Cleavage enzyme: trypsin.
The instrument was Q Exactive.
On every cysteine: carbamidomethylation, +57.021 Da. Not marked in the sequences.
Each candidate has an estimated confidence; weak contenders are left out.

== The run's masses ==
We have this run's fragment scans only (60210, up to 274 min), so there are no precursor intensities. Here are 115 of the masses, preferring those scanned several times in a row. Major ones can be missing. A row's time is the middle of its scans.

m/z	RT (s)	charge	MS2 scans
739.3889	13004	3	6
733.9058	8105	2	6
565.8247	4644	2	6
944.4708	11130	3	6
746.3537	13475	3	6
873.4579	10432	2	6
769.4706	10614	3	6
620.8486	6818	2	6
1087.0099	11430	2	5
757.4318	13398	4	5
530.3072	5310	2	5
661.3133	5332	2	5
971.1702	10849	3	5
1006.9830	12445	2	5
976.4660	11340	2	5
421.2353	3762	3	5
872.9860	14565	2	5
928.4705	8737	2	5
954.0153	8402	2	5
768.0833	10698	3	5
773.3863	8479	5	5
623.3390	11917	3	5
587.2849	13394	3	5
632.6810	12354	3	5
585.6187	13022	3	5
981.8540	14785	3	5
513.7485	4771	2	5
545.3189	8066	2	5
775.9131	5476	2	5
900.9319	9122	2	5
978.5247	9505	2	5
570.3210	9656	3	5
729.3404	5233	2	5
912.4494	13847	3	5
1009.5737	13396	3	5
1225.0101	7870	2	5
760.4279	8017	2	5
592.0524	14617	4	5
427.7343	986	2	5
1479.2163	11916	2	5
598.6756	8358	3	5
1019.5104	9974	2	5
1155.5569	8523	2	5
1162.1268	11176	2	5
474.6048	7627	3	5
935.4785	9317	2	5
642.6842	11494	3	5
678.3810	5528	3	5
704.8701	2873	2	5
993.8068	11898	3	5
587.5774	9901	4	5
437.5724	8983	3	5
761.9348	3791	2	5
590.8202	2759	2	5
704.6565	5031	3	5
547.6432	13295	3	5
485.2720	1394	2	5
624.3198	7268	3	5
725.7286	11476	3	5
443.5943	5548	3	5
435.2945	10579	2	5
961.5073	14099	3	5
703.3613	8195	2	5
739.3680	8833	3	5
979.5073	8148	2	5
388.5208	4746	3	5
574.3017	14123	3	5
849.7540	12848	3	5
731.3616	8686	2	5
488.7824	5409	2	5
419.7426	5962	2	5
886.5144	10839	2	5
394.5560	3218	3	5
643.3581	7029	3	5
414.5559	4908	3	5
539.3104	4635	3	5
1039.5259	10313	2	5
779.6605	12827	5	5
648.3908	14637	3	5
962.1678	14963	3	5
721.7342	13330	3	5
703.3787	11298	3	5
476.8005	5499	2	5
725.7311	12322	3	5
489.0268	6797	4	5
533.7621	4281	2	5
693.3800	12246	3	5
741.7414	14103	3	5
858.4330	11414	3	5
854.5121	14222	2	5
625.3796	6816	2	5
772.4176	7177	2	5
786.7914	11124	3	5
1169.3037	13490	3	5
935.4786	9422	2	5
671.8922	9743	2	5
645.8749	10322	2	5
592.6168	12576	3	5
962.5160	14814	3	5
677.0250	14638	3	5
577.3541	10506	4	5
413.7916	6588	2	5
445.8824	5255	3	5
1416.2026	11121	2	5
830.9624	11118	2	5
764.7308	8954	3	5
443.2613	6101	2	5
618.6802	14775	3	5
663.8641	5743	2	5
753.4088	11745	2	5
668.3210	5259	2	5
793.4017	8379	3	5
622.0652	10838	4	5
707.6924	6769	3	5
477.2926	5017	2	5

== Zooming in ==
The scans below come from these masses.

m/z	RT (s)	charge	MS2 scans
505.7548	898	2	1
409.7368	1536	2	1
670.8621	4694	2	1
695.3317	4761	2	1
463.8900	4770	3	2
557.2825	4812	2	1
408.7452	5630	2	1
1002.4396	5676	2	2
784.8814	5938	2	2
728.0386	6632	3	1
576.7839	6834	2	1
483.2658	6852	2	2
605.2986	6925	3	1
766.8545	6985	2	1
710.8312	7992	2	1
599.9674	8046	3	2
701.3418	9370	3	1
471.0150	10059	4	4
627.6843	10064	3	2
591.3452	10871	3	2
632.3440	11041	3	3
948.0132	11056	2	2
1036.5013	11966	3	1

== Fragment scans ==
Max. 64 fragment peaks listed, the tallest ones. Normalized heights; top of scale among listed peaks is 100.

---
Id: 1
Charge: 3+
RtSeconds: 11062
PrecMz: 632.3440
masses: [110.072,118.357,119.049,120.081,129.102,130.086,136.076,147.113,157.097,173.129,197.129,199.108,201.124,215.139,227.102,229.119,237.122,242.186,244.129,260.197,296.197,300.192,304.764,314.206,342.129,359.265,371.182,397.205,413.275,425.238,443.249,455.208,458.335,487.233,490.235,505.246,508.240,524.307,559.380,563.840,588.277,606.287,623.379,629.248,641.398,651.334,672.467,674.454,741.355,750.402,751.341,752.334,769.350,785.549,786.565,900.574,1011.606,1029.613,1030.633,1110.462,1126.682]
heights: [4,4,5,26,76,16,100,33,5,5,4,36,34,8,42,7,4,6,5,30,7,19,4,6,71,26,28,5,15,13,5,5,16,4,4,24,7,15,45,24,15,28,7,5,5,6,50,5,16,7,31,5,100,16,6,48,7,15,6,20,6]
Candidate: GGFKDTYPEDLLTVVLK
How sure: 0.99
Ions assigned: y1 147.113, y2 260.197, y3 359.265, y4 458.335, y5 559.380, y6 672.467, y7 785.549, y8 900.574, y9 1029.613, y10 1126.682, y10²⁺ 563.840, b5 505.246, b6 606.287, b7 769.350, b10 1110.462, y1-H2O 129.102, y1-NH3 130.086, y2-H2O 242.186, y9-H2O 1011.606, b5-H2O 487.233, b6-H2O 588.277, b7-H2O 751.341, b7-NH3 752.334, a7 741.355, int. TV-CO 173.129, int. LT-H2O 197.129, int. PE-CO 199.108, int. TV 201.124, int. LT 215.139, int. PE 227.102, int. DL 229.119, int. KD 244.129, int. LTV-H2O 296.197, int. TVV 300.192, int. LTV 314.206, int. PED 342.129, int. LTVV 413.275, int. DLLT 443.249, int. KDTY 508.240, Imm-F 120.081, Imm-Y 136.076

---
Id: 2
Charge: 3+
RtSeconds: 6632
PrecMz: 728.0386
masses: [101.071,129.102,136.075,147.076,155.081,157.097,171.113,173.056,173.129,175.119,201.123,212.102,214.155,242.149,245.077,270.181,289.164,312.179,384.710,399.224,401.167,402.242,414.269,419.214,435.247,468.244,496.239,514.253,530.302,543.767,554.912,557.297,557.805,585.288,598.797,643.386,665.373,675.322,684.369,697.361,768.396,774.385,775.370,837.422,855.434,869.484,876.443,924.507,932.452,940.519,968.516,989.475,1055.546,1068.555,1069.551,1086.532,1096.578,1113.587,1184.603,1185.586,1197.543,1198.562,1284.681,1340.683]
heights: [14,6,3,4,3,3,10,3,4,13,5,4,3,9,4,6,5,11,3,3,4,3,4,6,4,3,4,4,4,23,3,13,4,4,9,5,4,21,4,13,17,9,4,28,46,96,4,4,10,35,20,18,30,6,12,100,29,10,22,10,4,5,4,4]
Candidate: [+43.0058]-EGRPTLASIQPGGTVSFEHR
How sure: 0.80
Ions assigned: y1 175.119, y2 312.179, y5 675.322, y6 774.385, y8 932.452, y9 989.475, y10 1086.532, y10²⁺ 543.767, b1 173.056, b6 697.361, b7 768.396, b7²⁺ 384.710, b8 855.434, b9 968.516, b10 1096.578, y11-NH3 1197.543, y11-H2O²⁺ 598.797, b8-H2O 837.422, b8-H2O²⁺ 419.214, a9 940.519, int. PG 155.081, int. SI-CO 173.129, int. SI 201.123, int. PGG 212.102, int. IQ-CO 214.155, int. IQ 242.149, Imm-Q 101.071

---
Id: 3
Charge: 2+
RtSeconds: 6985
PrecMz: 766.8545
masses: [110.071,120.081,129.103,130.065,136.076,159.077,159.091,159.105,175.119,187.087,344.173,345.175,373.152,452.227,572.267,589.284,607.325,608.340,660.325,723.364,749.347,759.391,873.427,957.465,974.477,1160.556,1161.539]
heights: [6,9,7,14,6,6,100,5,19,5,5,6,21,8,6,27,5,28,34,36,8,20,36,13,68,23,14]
Candidate: ADWWTNVAHYNR
How sure: 0.99
Ions assigned: y1 175.119, y3 452.227, y4 589.284, y5 660.325, y6 759.391, y7 873.427, y8 974.477, y9 1160.556, b3 373.152, y4-NH3 572.267, y8-NH3 957.465, a2 159.077, Imm-H 110.071, Imm-Y 136.076, Imm-W 159.091

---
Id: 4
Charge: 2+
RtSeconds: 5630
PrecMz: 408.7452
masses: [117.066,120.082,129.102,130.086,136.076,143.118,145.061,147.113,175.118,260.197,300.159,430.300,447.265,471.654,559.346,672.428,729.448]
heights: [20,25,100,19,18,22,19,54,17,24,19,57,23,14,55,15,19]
Candidate: GSLADIIK
How sure: 0.50
Other candidates: SGLEGLLK, probability 0.35
The fragments do not clearly separate these candidates.
Ions assigned under the best match: y1 147.113, y2 260.197, y5 559.346, y6 672.428, b2 145.061, y1-H2O 129.102, y1-NH3 130.086, a2 117.066

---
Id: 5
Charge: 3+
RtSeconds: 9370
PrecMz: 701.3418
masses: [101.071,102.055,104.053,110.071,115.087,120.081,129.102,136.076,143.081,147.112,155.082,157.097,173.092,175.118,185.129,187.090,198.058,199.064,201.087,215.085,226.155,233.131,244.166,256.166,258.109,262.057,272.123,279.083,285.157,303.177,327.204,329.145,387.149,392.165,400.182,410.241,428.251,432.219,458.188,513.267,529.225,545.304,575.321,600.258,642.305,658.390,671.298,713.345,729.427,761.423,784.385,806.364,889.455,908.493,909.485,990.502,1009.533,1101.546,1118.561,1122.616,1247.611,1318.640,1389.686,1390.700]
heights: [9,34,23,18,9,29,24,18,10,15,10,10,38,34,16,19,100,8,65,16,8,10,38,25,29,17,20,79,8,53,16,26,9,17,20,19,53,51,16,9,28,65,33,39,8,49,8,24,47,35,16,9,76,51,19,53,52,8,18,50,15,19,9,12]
Candidate: AEADAAAIAAEQTCALLEQR
How sure: 0.99
Ions assigned: y1 175.118, y2 303.177, y3 432.219, y4 545.304, y5 658.390, y6 729.427, y7 889.455, y8 990.502, y9 1118.561, y10 1247.611, y11 1318.640, y12 1389.686, b2 201.087, b3 272.123, b4 387.149, b5 458.188, b6 529.225, b7 600.258, b8 713.345, b9 784.385, y9-NH3 1101.546, a2 173.092, int. AA-CO 115.087, int. AA 143.081, int. AI 185.129, int. AAI 256.166, int. EQ 258.109, int. AAAI 327.204, int. AEQ 329.145, int. AAEQ 400.182, Imm-Q 101.071, Imm-E 102.055, y12 isotope 1390.700
Probable co-eluting peptide: M[+15.9949]MLTFSVFPSPK/2 at m/z 700.85, with y1 147.112, y2 244.166, b2 279.083, b3 392.165, y4 428.251, y5 575.321, y7 761.423, y8 908.493, y9 1009.533, y10 1122.616

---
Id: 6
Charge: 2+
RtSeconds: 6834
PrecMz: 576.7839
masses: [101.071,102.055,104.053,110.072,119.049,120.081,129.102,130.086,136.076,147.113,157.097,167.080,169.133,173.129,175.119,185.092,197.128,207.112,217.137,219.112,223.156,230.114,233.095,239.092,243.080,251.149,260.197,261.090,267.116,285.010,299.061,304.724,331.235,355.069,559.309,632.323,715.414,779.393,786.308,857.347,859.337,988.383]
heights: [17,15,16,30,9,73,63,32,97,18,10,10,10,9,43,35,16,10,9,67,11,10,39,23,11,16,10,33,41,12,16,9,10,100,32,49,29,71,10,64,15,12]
Candidate: no peptide assigned

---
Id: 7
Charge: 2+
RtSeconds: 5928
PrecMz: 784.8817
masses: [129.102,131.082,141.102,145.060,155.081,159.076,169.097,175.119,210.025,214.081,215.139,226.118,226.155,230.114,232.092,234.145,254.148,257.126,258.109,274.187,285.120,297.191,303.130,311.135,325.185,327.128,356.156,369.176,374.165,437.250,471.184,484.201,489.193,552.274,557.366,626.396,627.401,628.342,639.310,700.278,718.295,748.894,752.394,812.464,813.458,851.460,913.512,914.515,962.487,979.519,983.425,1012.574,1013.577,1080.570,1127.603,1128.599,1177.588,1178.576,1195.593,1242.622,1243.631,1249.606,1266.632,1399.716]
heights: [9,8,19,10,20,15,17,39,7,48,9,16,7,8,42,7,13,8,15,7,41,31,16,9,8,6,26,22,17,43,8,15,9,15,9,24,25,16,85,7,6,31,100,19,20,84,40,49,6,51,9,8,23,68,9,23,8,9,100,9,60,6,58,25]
Candidate: SGSAADTQVISDYVR
How sure: 0.99
Ions assigned: y1 175.119, y2 274.187, y3 437.250, y4 552.274, y5 639.310, y6 752.394, y7 851.460, y8 979.519, y9 1080.570, y10 1195.593, y11 1266.632, b2 145.060, b3 232.092, b4 303.130, b5 374.165, b6 489.193, b8 718.295, y8-NH3 962.487, y10-H2O 1177.588, y10-NH3 1178.576, y11-NH3 1249.606, b3-H2O 214.081, b4-H2O 285.120, b5-H2O 356.156, b6-H2O 471.184, int. SA-CO 131.082, int. SA 159.076, int. TQ 230.114, int. AAD 258.109

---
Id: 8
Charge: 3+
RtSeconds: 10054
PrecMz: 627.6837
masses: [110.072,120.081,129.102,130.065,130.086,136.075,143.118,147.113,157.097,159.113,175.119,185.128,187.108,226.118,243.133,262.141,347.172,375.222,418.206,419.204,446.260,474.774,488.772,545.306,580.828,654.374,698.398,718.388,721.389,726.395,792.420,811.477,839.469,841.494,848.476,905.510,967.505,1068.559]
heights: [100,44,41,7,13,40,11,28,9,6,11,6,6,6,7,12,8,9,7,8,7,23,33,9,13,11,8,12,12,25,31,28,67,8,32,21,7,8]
Candidate: FDRPPLLHLAFQALDK
How sure: 0.99
Ions assigned: y1 147.113, y2 262.141, y3 375.222, y4 446.260, y6 721.389, y7 792.420, y8 905.510, b3 419.204, b6 726.395, b7 839.469, b8²⁺ 488.772, b9²⁺ 545.306, b10²⁺ 580.828, b11²⁺ 654.374, b12²⁺ 718.388, y1-H2O 129.102, y1-NH3 130.086, a6 698.398, a7 811.477, int. LA 185.128, int. AFQ 347.172, int. AFQA 418.206, Imm-H 110.072, Imm-F 120.081

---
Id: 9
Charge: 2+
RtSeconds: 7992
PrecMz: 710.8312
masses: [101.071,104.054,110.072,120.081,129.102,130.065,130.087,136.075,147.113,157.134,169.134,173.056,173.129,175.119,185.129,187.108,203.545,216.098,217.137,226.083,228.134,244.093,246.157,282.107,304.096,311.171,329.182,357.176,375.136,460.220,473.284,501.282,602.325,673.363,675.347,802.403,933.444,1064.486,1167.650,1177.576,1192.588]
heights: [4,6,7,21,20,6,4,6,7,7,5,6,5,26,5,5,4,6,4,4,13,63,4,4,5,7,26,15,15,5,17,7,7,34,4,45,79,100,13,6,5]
Candidate: GDAIMMEAENLAR
How sure: 0.99
Ions assigned: y1 175.119, y2 246.157, y4 473.284, y5 602.325, y6 673.363, y7 802.403, y8 933.444, y9 1064.486, y10 1177.576, b2 173.056, b3 244.093, b4 357.176, b3-H2O 226.083, a3 216.098, a4 329.182, int. AI-CO 157.134, int. AI 185.129, int. NL 228.134, Imm-M 104.054

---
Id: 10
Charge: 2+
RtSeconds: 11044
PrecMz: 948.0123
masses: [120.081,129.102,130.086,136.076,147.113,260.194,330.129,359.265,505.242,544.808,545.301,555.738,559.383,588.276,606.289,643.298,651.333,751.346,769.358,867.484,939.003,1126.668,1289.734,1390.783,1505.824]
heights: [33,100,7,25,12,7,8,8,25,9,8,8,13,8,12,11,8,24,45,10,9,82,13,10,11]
Same neutral mass as scan 1, in a different charge state and at about the same time. The peaks in common include that scan's b5, b6, b7, y1, y2, y3, y5 and y10.
Candidate: GGFKDTYPEDLLTVVLK
How sure: 0.99
Ions assigned: y1 147.113, y2 260.194, y3 359.265, y5 559.383, y10 1126.668, y11 1289.734, y12 1390.783, y13 1505.824, b5 505.242, b6 606.289, b7 769.358, b10²⁺ 555.738, y1-H2O 129.102, y1-NH3 130.086, b6-H2O 588.276, b7-H2O 751.346, precursor-H2O²⁺ 939.003, Imm-F 120.081, Imm-Y 136.076

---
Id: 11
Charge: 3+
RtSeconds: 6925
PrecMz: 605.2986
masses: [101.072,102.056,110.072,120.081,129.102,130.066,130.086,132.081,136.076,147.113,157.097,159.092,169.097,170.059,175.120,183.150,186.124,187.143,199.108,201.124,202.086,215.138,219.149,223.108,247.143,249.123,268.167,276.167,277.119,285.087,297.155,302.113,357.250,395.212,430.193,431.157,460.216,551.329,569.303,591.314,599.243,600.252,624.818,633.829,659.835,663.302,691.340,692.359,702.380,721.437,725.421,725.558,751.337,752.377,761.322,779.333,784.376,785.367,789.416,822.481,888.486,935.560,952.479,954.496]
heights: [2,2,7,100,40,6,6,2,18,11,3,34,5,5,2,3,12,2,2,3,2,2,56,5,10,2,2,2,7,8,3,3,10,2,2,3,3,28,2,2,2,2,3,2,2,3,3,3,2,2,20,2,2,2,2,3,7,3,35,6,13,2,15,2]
Candidate: FVWDEGKYPTM[+15.9949]SPLK
How sure: 0.99
Ions assigned: y1 147.113, y3 357.250, y5 591.314, y6 692.359, y7 789.416, y7²⁺ 395.212, y8 952.479, y10²⁺ 569.303, y11²⁺ 633.829, y12²⁺ 691.340, y13²⁺ 784.376, b2 247.143, y1-H2O 129.102, y1-NH3 130.086, y7-CH4SO 725.421, y8-CH4SO 888.486, y11-H2O²⁺ 624.818, y13-CH4SO²⁺ 752.377, a2 219.149, int. GK 186.124, int. PT 199.108, int. WD 302.113, int. DEGK 430.193, int. WDE 431.157, Imm-E 102.056, Imm-F 120.081, Imm-Y 136.076, Imm-W 159.092

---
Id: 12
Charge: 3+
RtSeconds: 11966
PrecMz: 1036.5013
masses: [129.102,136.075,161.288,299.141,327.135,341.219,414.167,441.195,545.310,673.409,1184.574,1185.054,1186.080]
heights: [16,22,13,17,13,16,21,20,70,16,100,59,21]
Candidate: YYSLNVPLDDGIDDESYQSLFKPIMGK
How sure: 0.60
Ions assigned: y5 545.310, y6 673.409, y21²⁺ 1184.574, b2 327.135, b3 414.167, y1-H2O 129.102, a2 299.141, Imm-Y 136.075

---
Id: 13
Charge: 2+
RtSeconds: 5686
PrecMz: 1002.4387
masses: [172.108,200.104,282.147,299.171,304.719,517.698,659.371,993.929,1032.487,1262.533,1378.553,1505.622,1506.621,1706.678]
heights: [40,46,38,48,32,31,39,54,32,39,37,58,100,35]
Candidate: QAVAEGADDDEEDLEEIR
How sure: 0.90
Ions assigned: y5 659.371, y8 1032.487, y10 1262.533, y13 1505.622, b2 200.104, b3 299.171, b3-NH3 282.147, a2 172.108, precursor-NH3²⁺ 993.929, y13 isotope 1506.621

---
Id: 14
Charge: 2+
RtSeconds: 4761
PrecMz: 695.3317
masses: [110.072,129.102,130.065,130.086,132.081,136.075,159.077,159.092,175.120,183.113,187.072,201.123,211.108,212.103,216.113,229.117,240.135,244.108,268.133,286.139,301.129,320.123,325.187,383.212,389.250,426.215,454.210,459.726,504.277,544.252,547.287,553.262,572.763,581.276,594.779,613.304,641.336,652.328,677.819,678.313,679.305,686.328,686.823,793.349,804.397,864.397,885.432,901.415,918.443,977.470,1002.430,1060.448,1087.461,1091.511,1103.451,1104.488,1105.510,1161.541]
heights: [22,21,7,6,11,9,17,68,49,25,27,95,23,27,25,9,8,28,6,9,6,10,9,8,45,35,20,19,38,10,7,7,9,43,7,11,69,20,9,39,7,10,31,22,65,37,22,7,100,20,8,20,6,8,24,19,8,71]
Candidate: EVGWNYHDTIR
How sure: 0.99
Ions assigned: y1 175.120, y3 389.250, y4 504.277, y5 641.336, y6 804.397, y7 918.443, y7²⁺ 459.726, y9 1161.541, y9²⁺ 581.276, b2 229.117, b3 286.139, y7-NH3 901.415, y8-NH3²⁺ 544.252, y9-NH3²⁺ 572.763, b2-H2O 211.108, b4-H2O 454.210, a2 201.123, precursor-H2O²⁺ 686.328, precursor-NH3²⁺ 686.823, int. GW-CO 216.113, int. GW 244.108, int. WN 301.129, Imm-H 110.072, Imm-Y 136.075, Imm-W 159.092

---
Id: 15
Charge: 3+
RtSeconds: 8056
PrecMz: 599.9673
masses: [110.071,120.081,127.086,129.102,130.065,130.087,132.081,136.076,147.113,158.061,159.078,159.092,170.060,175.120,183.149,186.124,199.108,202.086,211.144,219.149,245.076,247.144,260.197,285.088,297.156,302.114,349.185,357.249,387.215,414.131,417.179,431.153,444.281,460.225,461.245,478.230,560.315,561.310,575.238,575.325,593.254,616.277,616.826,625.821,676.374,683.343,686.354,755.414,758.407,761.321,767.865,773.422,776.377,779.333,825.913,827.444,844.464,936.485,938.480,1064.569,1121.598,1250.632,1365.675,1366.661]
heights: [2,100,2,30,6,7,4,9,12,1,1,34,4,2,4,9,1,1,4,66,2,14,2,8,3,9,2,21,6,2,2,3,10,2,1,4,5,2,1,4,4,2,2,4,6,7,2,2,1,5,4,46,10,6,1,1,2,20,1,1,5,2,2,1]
Against scan 11, this peptide measures about 15.99 Da lighter. Shared peaks include that scan's b2, y1 and y3. Moved by the same mass, divided by the ion's charge: scan 11's y5 to 575.325, y6 to 676.374, y7 to 773.422, y7²⁺ to 387.215, y8 to 936.485.
Candidate: FVWDEGKYPTMSPLK
How sure: 0.99
Ions assigned: y1 147.113, y2 260.197, y3 357.249, y4 444.281, y5 575.325, y6 676.374, y7 773.422, y7²⁺ 387.215, y8 936.485, y9 1064.569, y10 1121.598, y10²⁺ 561.310, y11 1250.632, y11²⁺ 625.821, y12 1365.675, y12²⁺ 683.343, y13²⁺ 776.377, y14²⁺ 825.913, b2 247.144, y1-H2O 129.102, y1-NH3 130.087, y7-H2O 755.414, y8-NH3²⁺ 460.225, y11-H2O²⁺ 616.826, y13-NH3²⁺ 767.865, a2 219.149, int. PL-CO 183.149, int. GK 186.124, int. PT 199.108, int. PL 211.144, int. DE 245.076, int. WD 302.114, int. GKY 349.185, int. PTMS 417.179, int. WDE 431.153, int. EGKY 478.230, Imm-F 120.081, Imm-Y 136.076, Imm-W 159.092

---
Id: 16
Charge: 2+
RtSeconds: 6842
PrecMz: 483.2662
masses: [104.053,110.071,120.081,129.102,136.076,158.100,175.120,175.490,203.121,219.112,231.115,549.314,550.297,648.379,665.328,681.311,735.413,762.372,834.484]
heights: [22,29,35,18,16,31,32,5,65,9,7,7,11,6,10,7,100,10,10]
Candidate: MVSVNIFR
How sure: 0.50
Other candidates: MVSVNLFR, probability 0.50
The I/L forms fit the peaks equally well.
Ions assigned under the best match: y1 175.120, y4 549.314, y5 648.379, y6 735.413, y7 834.484, b2 231.115, a2 203.121, Imm-M 104.053, Imm-F 120.081

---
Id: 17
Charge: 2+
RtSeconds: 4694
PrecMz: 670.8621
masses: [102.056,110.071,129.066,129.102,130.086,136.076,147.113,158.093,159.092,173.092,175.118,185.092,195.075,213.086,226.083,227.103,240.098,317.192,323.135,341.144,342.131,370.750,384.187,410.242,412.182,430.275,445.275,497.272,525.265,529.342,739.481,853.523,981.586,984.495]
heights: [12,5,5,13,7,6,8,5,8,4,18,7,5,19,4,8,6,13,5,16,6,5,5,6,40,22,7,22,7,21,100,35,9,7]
Candidate: ETEQNPIVLAAR
How sure: 0.99
Ions assigned: y1 175.118, y3 317.192, y4 430.275, y5 529.342, y7 739.481, y8 853.523, y9 981.586, y1-NH3 158.093, b2-H2O 213.086, b3-H2O 342.131, a1 102.056

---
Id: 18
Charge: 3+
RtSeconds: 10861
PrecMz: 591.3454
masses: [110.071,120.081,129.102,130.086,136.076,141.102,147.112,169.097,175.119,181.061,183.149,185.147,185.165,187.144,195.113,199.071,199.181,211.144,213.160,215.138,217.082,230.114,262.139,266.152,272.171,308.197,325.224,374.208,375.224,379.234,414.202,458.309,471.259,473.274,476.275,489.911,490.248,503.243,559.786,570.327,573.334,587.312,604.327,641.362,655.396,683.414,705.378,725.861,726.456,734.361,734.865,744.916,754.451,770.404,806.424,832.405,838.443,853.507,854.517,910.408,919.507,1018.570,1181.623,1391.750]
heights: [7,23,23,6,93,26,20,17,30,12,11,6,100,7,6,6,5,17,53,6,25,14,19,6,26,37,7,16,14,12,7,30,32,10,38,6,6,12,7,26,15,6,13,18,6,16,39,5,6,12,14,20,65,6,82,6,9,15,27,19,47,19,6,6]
Candidate: LVAPPLYVLTTQTLDK
How sure: 0.99
Ions assigned: y1 147.112, y2 262.139, y3 375.224, y4 476.275, y5 604.327, y6 705.378, y7 806.424, y8 919.507, y9 1018.570, y10 1181.623, y13²⁺ 744.916, b2 213.160, b7 754.451, b8 853.507, y1-H2O 129.102, y1-NH3 130.086, a2 185.165, a7 726.456, int. AP-CO 141.102, int. AP 169.097, int. PL-CO 183.149, int. LT-CO 187.144, int. PP 195.113, int. PL 211.144, int. LT 215.138, int. TQ 230.114, int. APP 266.152, int. PPL 308.197, int. PLY 374.208, int. APPL 379.234, int. PPLY 471.259, int. PLYV 473.274, int. PPLYV 570.327, int. PPLYVL 683.414, Imm-Y 136.076

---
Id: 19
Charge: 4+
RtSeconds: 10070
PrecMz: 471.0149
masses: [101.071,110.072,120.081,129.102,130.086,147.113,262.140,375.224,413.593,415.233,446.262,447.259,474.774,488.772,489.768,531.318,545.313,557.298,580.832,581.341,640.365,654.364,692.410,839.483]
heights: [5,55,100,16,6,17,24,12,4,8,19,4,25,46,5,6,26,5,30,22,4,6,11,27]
Same neutral mass as scan 8, at another charge and at about the same time. Recurring here: that scan's b8²⁺, b9²⁺, b10²⁺, b11²⁺, y1, y2, y3 and y4.
Candidate: FDRPPLLHLAFQALDK
How sure: 0.99
Ions assigned: y1 147.113, y2 262.140, y3 375.224, y4 446.262, b7 839.483, b8²⁺ 488.772, b9²⁺ 545.313, b10²⁺ 580.832, b11²⁺ 654.364, y1-H2O 129.102, y1-NH3 130.086, y5-NH3 557.298, Imm-Q 101.071, Imm-H 110.072, Imm-F 120.081

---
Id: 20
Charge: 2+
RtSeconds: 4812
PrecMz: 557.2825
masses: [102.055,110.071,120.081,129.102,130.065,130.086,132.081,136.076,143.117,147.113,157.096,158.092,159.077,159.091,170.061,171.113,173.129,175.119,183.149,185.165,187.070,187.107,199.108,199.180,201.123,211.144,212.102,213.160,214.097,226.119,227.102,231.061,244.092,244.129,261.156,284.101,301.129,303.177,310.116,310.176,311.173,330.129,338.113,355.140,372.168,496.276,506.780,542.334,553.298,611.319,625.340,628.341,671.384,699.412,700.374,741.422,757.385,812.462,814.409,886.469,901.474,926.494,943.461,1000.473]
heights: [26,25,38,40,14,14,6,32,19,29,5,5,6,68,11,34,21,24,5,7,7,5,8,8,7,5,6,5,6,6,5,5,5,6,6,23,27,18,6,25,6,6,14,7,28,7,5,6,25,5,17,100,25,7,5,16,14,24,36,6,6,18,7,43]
Candidate: IGEGGFGSVYK
How sure: 0.50
Other candidates: LGEGGFGSVYK, probability 0.50
The I/L forms fit the peaks equally well.
Ions assigned under the best match: y1 147.113, y2 310.176, y4 496.276, y5 553.298, y7 757.385, y8 814.409, y10 1000.473, b2 171.113, y1-H2O 129.102, y1-NH3 130.086, a2 143.117, int. GSV-H2O 226.119, int. GEG 244.092, int. GSV 244.129, Imm-E 102.055, Imm-F 120.081, Imm-Y 136.076
Probable co-eluting peptide: WNALPVEQR/2 at m/z 556.80, with y1 175.119, b2 301.129, y2 303.177, b3 372.168, y5 628.341, y6 741.422, y7 812.462

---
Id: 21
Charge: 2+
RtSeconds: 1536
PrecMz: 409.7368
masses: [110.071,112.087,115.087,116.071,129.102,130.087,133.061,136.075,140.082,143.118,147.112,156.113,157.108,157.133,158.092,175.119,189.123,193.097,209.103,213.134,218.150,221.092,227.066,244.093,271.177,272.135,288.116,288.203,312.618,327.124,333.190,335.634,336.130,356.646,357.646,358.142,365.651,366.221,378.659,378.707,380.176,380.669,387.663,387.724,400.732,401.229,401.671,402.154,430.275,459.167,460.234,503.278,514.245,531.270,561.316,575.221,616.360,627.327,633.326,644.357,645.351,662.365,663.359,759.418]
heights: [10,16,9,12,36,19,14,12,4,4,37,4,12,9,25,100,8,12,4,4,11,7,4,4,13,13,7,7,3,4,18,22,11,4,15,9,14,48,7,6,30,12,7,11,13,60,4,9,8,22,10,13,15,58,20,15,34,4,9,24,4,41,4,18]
Candidate: RTMAAIR
How sure: 0.98
Ions assigned: y1 175.119, y2 288.203, y4 430.275, y5 561.316, y6 662.365, b4 460.234, b5 531.270, b6 644.357, y1-H2O 157.108, y1-NH3 158.092, y2-NH3 271.177, b5-NH3 514.245, b6-NH3 627.327, a5 503.278, a6 616.360, precursor-H2O²⁺ 400.732, Imm-R-NH3 112.087

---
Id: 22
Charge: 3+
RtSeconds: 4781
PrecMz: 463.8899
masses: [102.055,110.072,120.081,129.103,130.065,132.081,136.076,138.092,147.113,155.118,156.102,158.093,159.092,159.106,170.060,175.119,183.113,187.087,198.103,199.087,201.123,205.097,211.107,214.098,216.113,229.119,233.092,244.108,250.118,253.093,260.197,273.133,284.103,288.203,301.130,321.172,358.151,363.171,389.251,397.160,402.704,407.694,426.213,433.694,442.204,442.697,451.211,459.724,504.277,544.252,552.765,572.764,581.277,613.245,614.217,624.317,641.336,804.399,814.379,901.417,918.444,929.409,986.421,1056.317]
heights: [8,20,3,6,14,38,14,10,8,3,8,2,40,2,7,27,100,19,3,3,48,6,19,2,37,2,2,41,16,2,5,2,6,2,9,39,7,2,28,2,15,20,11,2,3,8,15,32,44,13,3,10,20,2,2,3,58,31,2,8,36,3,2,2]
Same neutral mass as scan 14, at another charge and at about the same time. Recurring here: that scan's y1, y3, y4, y5, y6, y7, y7²⁺ and y9²⁺.
Candidate: EVGWNYHDTIR
How sure: 0.99
Ions assigned: y1 175.119, y2 288.203, y3 389.251, y4 504.277, y5 641.336, y5²⁺ 321.172, y6 804.399, y6²⁺ 402.704, y7 918.444, y7²⁺ 459.724, y8²⁺ 552.765, y9²⁺ 581.277, b2 229.119, y1-NH3 158.093, y7-NH3 901.417, y7-NH3²⁺ 451.211, y8-NH3²⁺ 544.252, y9-NH3²⁺ 572.764, b2-H2O 211.107, a1 102.055, a2 201.123, int. GW-CO 216.113, int. GW 244.108, int. HD 253.093, int. WN-CO 273.133, int. WN 301.130, int. GWN 358.151, Imm-H 110.072, Imm-Y 136.076, Imm-W 159.092

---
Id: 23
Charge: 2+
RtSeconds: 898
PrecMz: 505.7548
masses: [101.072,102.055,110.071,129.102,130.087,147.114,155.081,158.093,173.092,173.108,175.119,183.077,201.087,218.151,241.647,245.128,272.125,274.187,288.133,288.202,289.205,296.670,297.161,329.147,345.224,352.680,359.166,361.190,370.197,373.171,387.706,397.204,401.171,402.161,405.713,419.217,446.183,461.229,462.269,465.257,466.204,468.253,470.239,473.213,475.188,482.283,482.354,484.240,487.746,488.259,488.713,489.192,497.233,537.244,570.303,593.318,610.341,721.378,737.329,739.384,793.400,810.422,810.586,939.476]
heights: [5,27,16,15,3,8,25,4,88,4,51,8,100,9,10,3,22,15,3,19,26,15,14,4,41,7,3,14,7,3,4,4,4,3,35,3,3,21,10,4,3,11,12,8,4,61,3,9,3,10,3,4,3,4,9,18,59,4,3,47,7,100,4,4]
Candidate: AEAEQHAVR
How sure: 0.99
Ions assigned: y1 175.119, y2 274.187, y3 345.224, y4 482.283, y4²⁺ 241.647, y5 610.341, y6 739.384, y6²⁺ 370.197, y7 810.422, y7²⁺ 405.713, y8 939.476, y8²⁺ 470.239, b2 201.087, b3 272.125, b4 401.171, b7 737.329, y1-NH3 158.093, y4-NH3 465.257, y5-NH3 593.318, y5-NH3²⁺ 297.161, y6-H2O 721.378, y6-H2O²⁺ 361.190, y7-NH3 793.400, y7-NH3²⁺ 397.204, y8-H2O²⁺ 461.229, b2-H2O 183.077, a2 173.092, a4 373.171, int. AEQ 329.147, int. AEQH 466.204, Imm-Q 101.072, Imm-E 102.055, Imm-H 110.071

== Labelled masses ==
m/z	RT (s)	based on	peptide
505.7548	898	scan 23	AEAEQHAVR
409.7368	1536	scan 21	RTMAAIR
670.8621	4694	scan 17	ETEQNPIVLAAR
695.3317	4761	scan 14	EVGWNYHDTIR
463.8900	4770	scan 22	EVGWNYHDTIR
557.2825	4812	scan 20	IGEGGFGSVYK (I or L uncertain)
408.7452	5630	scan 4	GSLADIIK (uncertain)
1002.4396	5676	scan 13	QAVAEGADDDEEDLEEIR
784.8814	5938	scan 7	SGSAADTQVISDYVR
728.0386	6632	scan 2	[+43.0058]-EGRPTLASIQPGGTVSFEHR (uncertain)
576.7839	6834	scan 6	unlabelled
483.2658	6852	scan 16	MVSVNIFR (I or L uncertain)
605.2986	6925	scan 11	FVWDEGKYPTM[+15.9949]SPLK
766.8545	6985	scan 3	ADWWTNVAHYNR
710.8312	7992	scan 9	GDAIMMEAENLAR
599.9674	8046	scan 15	FVWDEGKYPTMSPLK
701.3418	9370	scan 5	AEADAAAIAAEQTCALLEQR
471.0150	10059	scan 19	FDRPPLLHLAFQALDK
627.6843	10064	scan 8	FDRPPLLHLAFQALDK
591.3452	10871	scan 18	LVAPPLYVLTTQTLDK
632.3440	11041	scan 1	GGFKDTYPEDLLTVVLK
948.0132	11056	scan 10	GGFKDTYPEDLLTVVLK
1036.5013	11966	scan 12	YYSLNVPLDDGIDDESYQSLFKPIMGK (uncertain)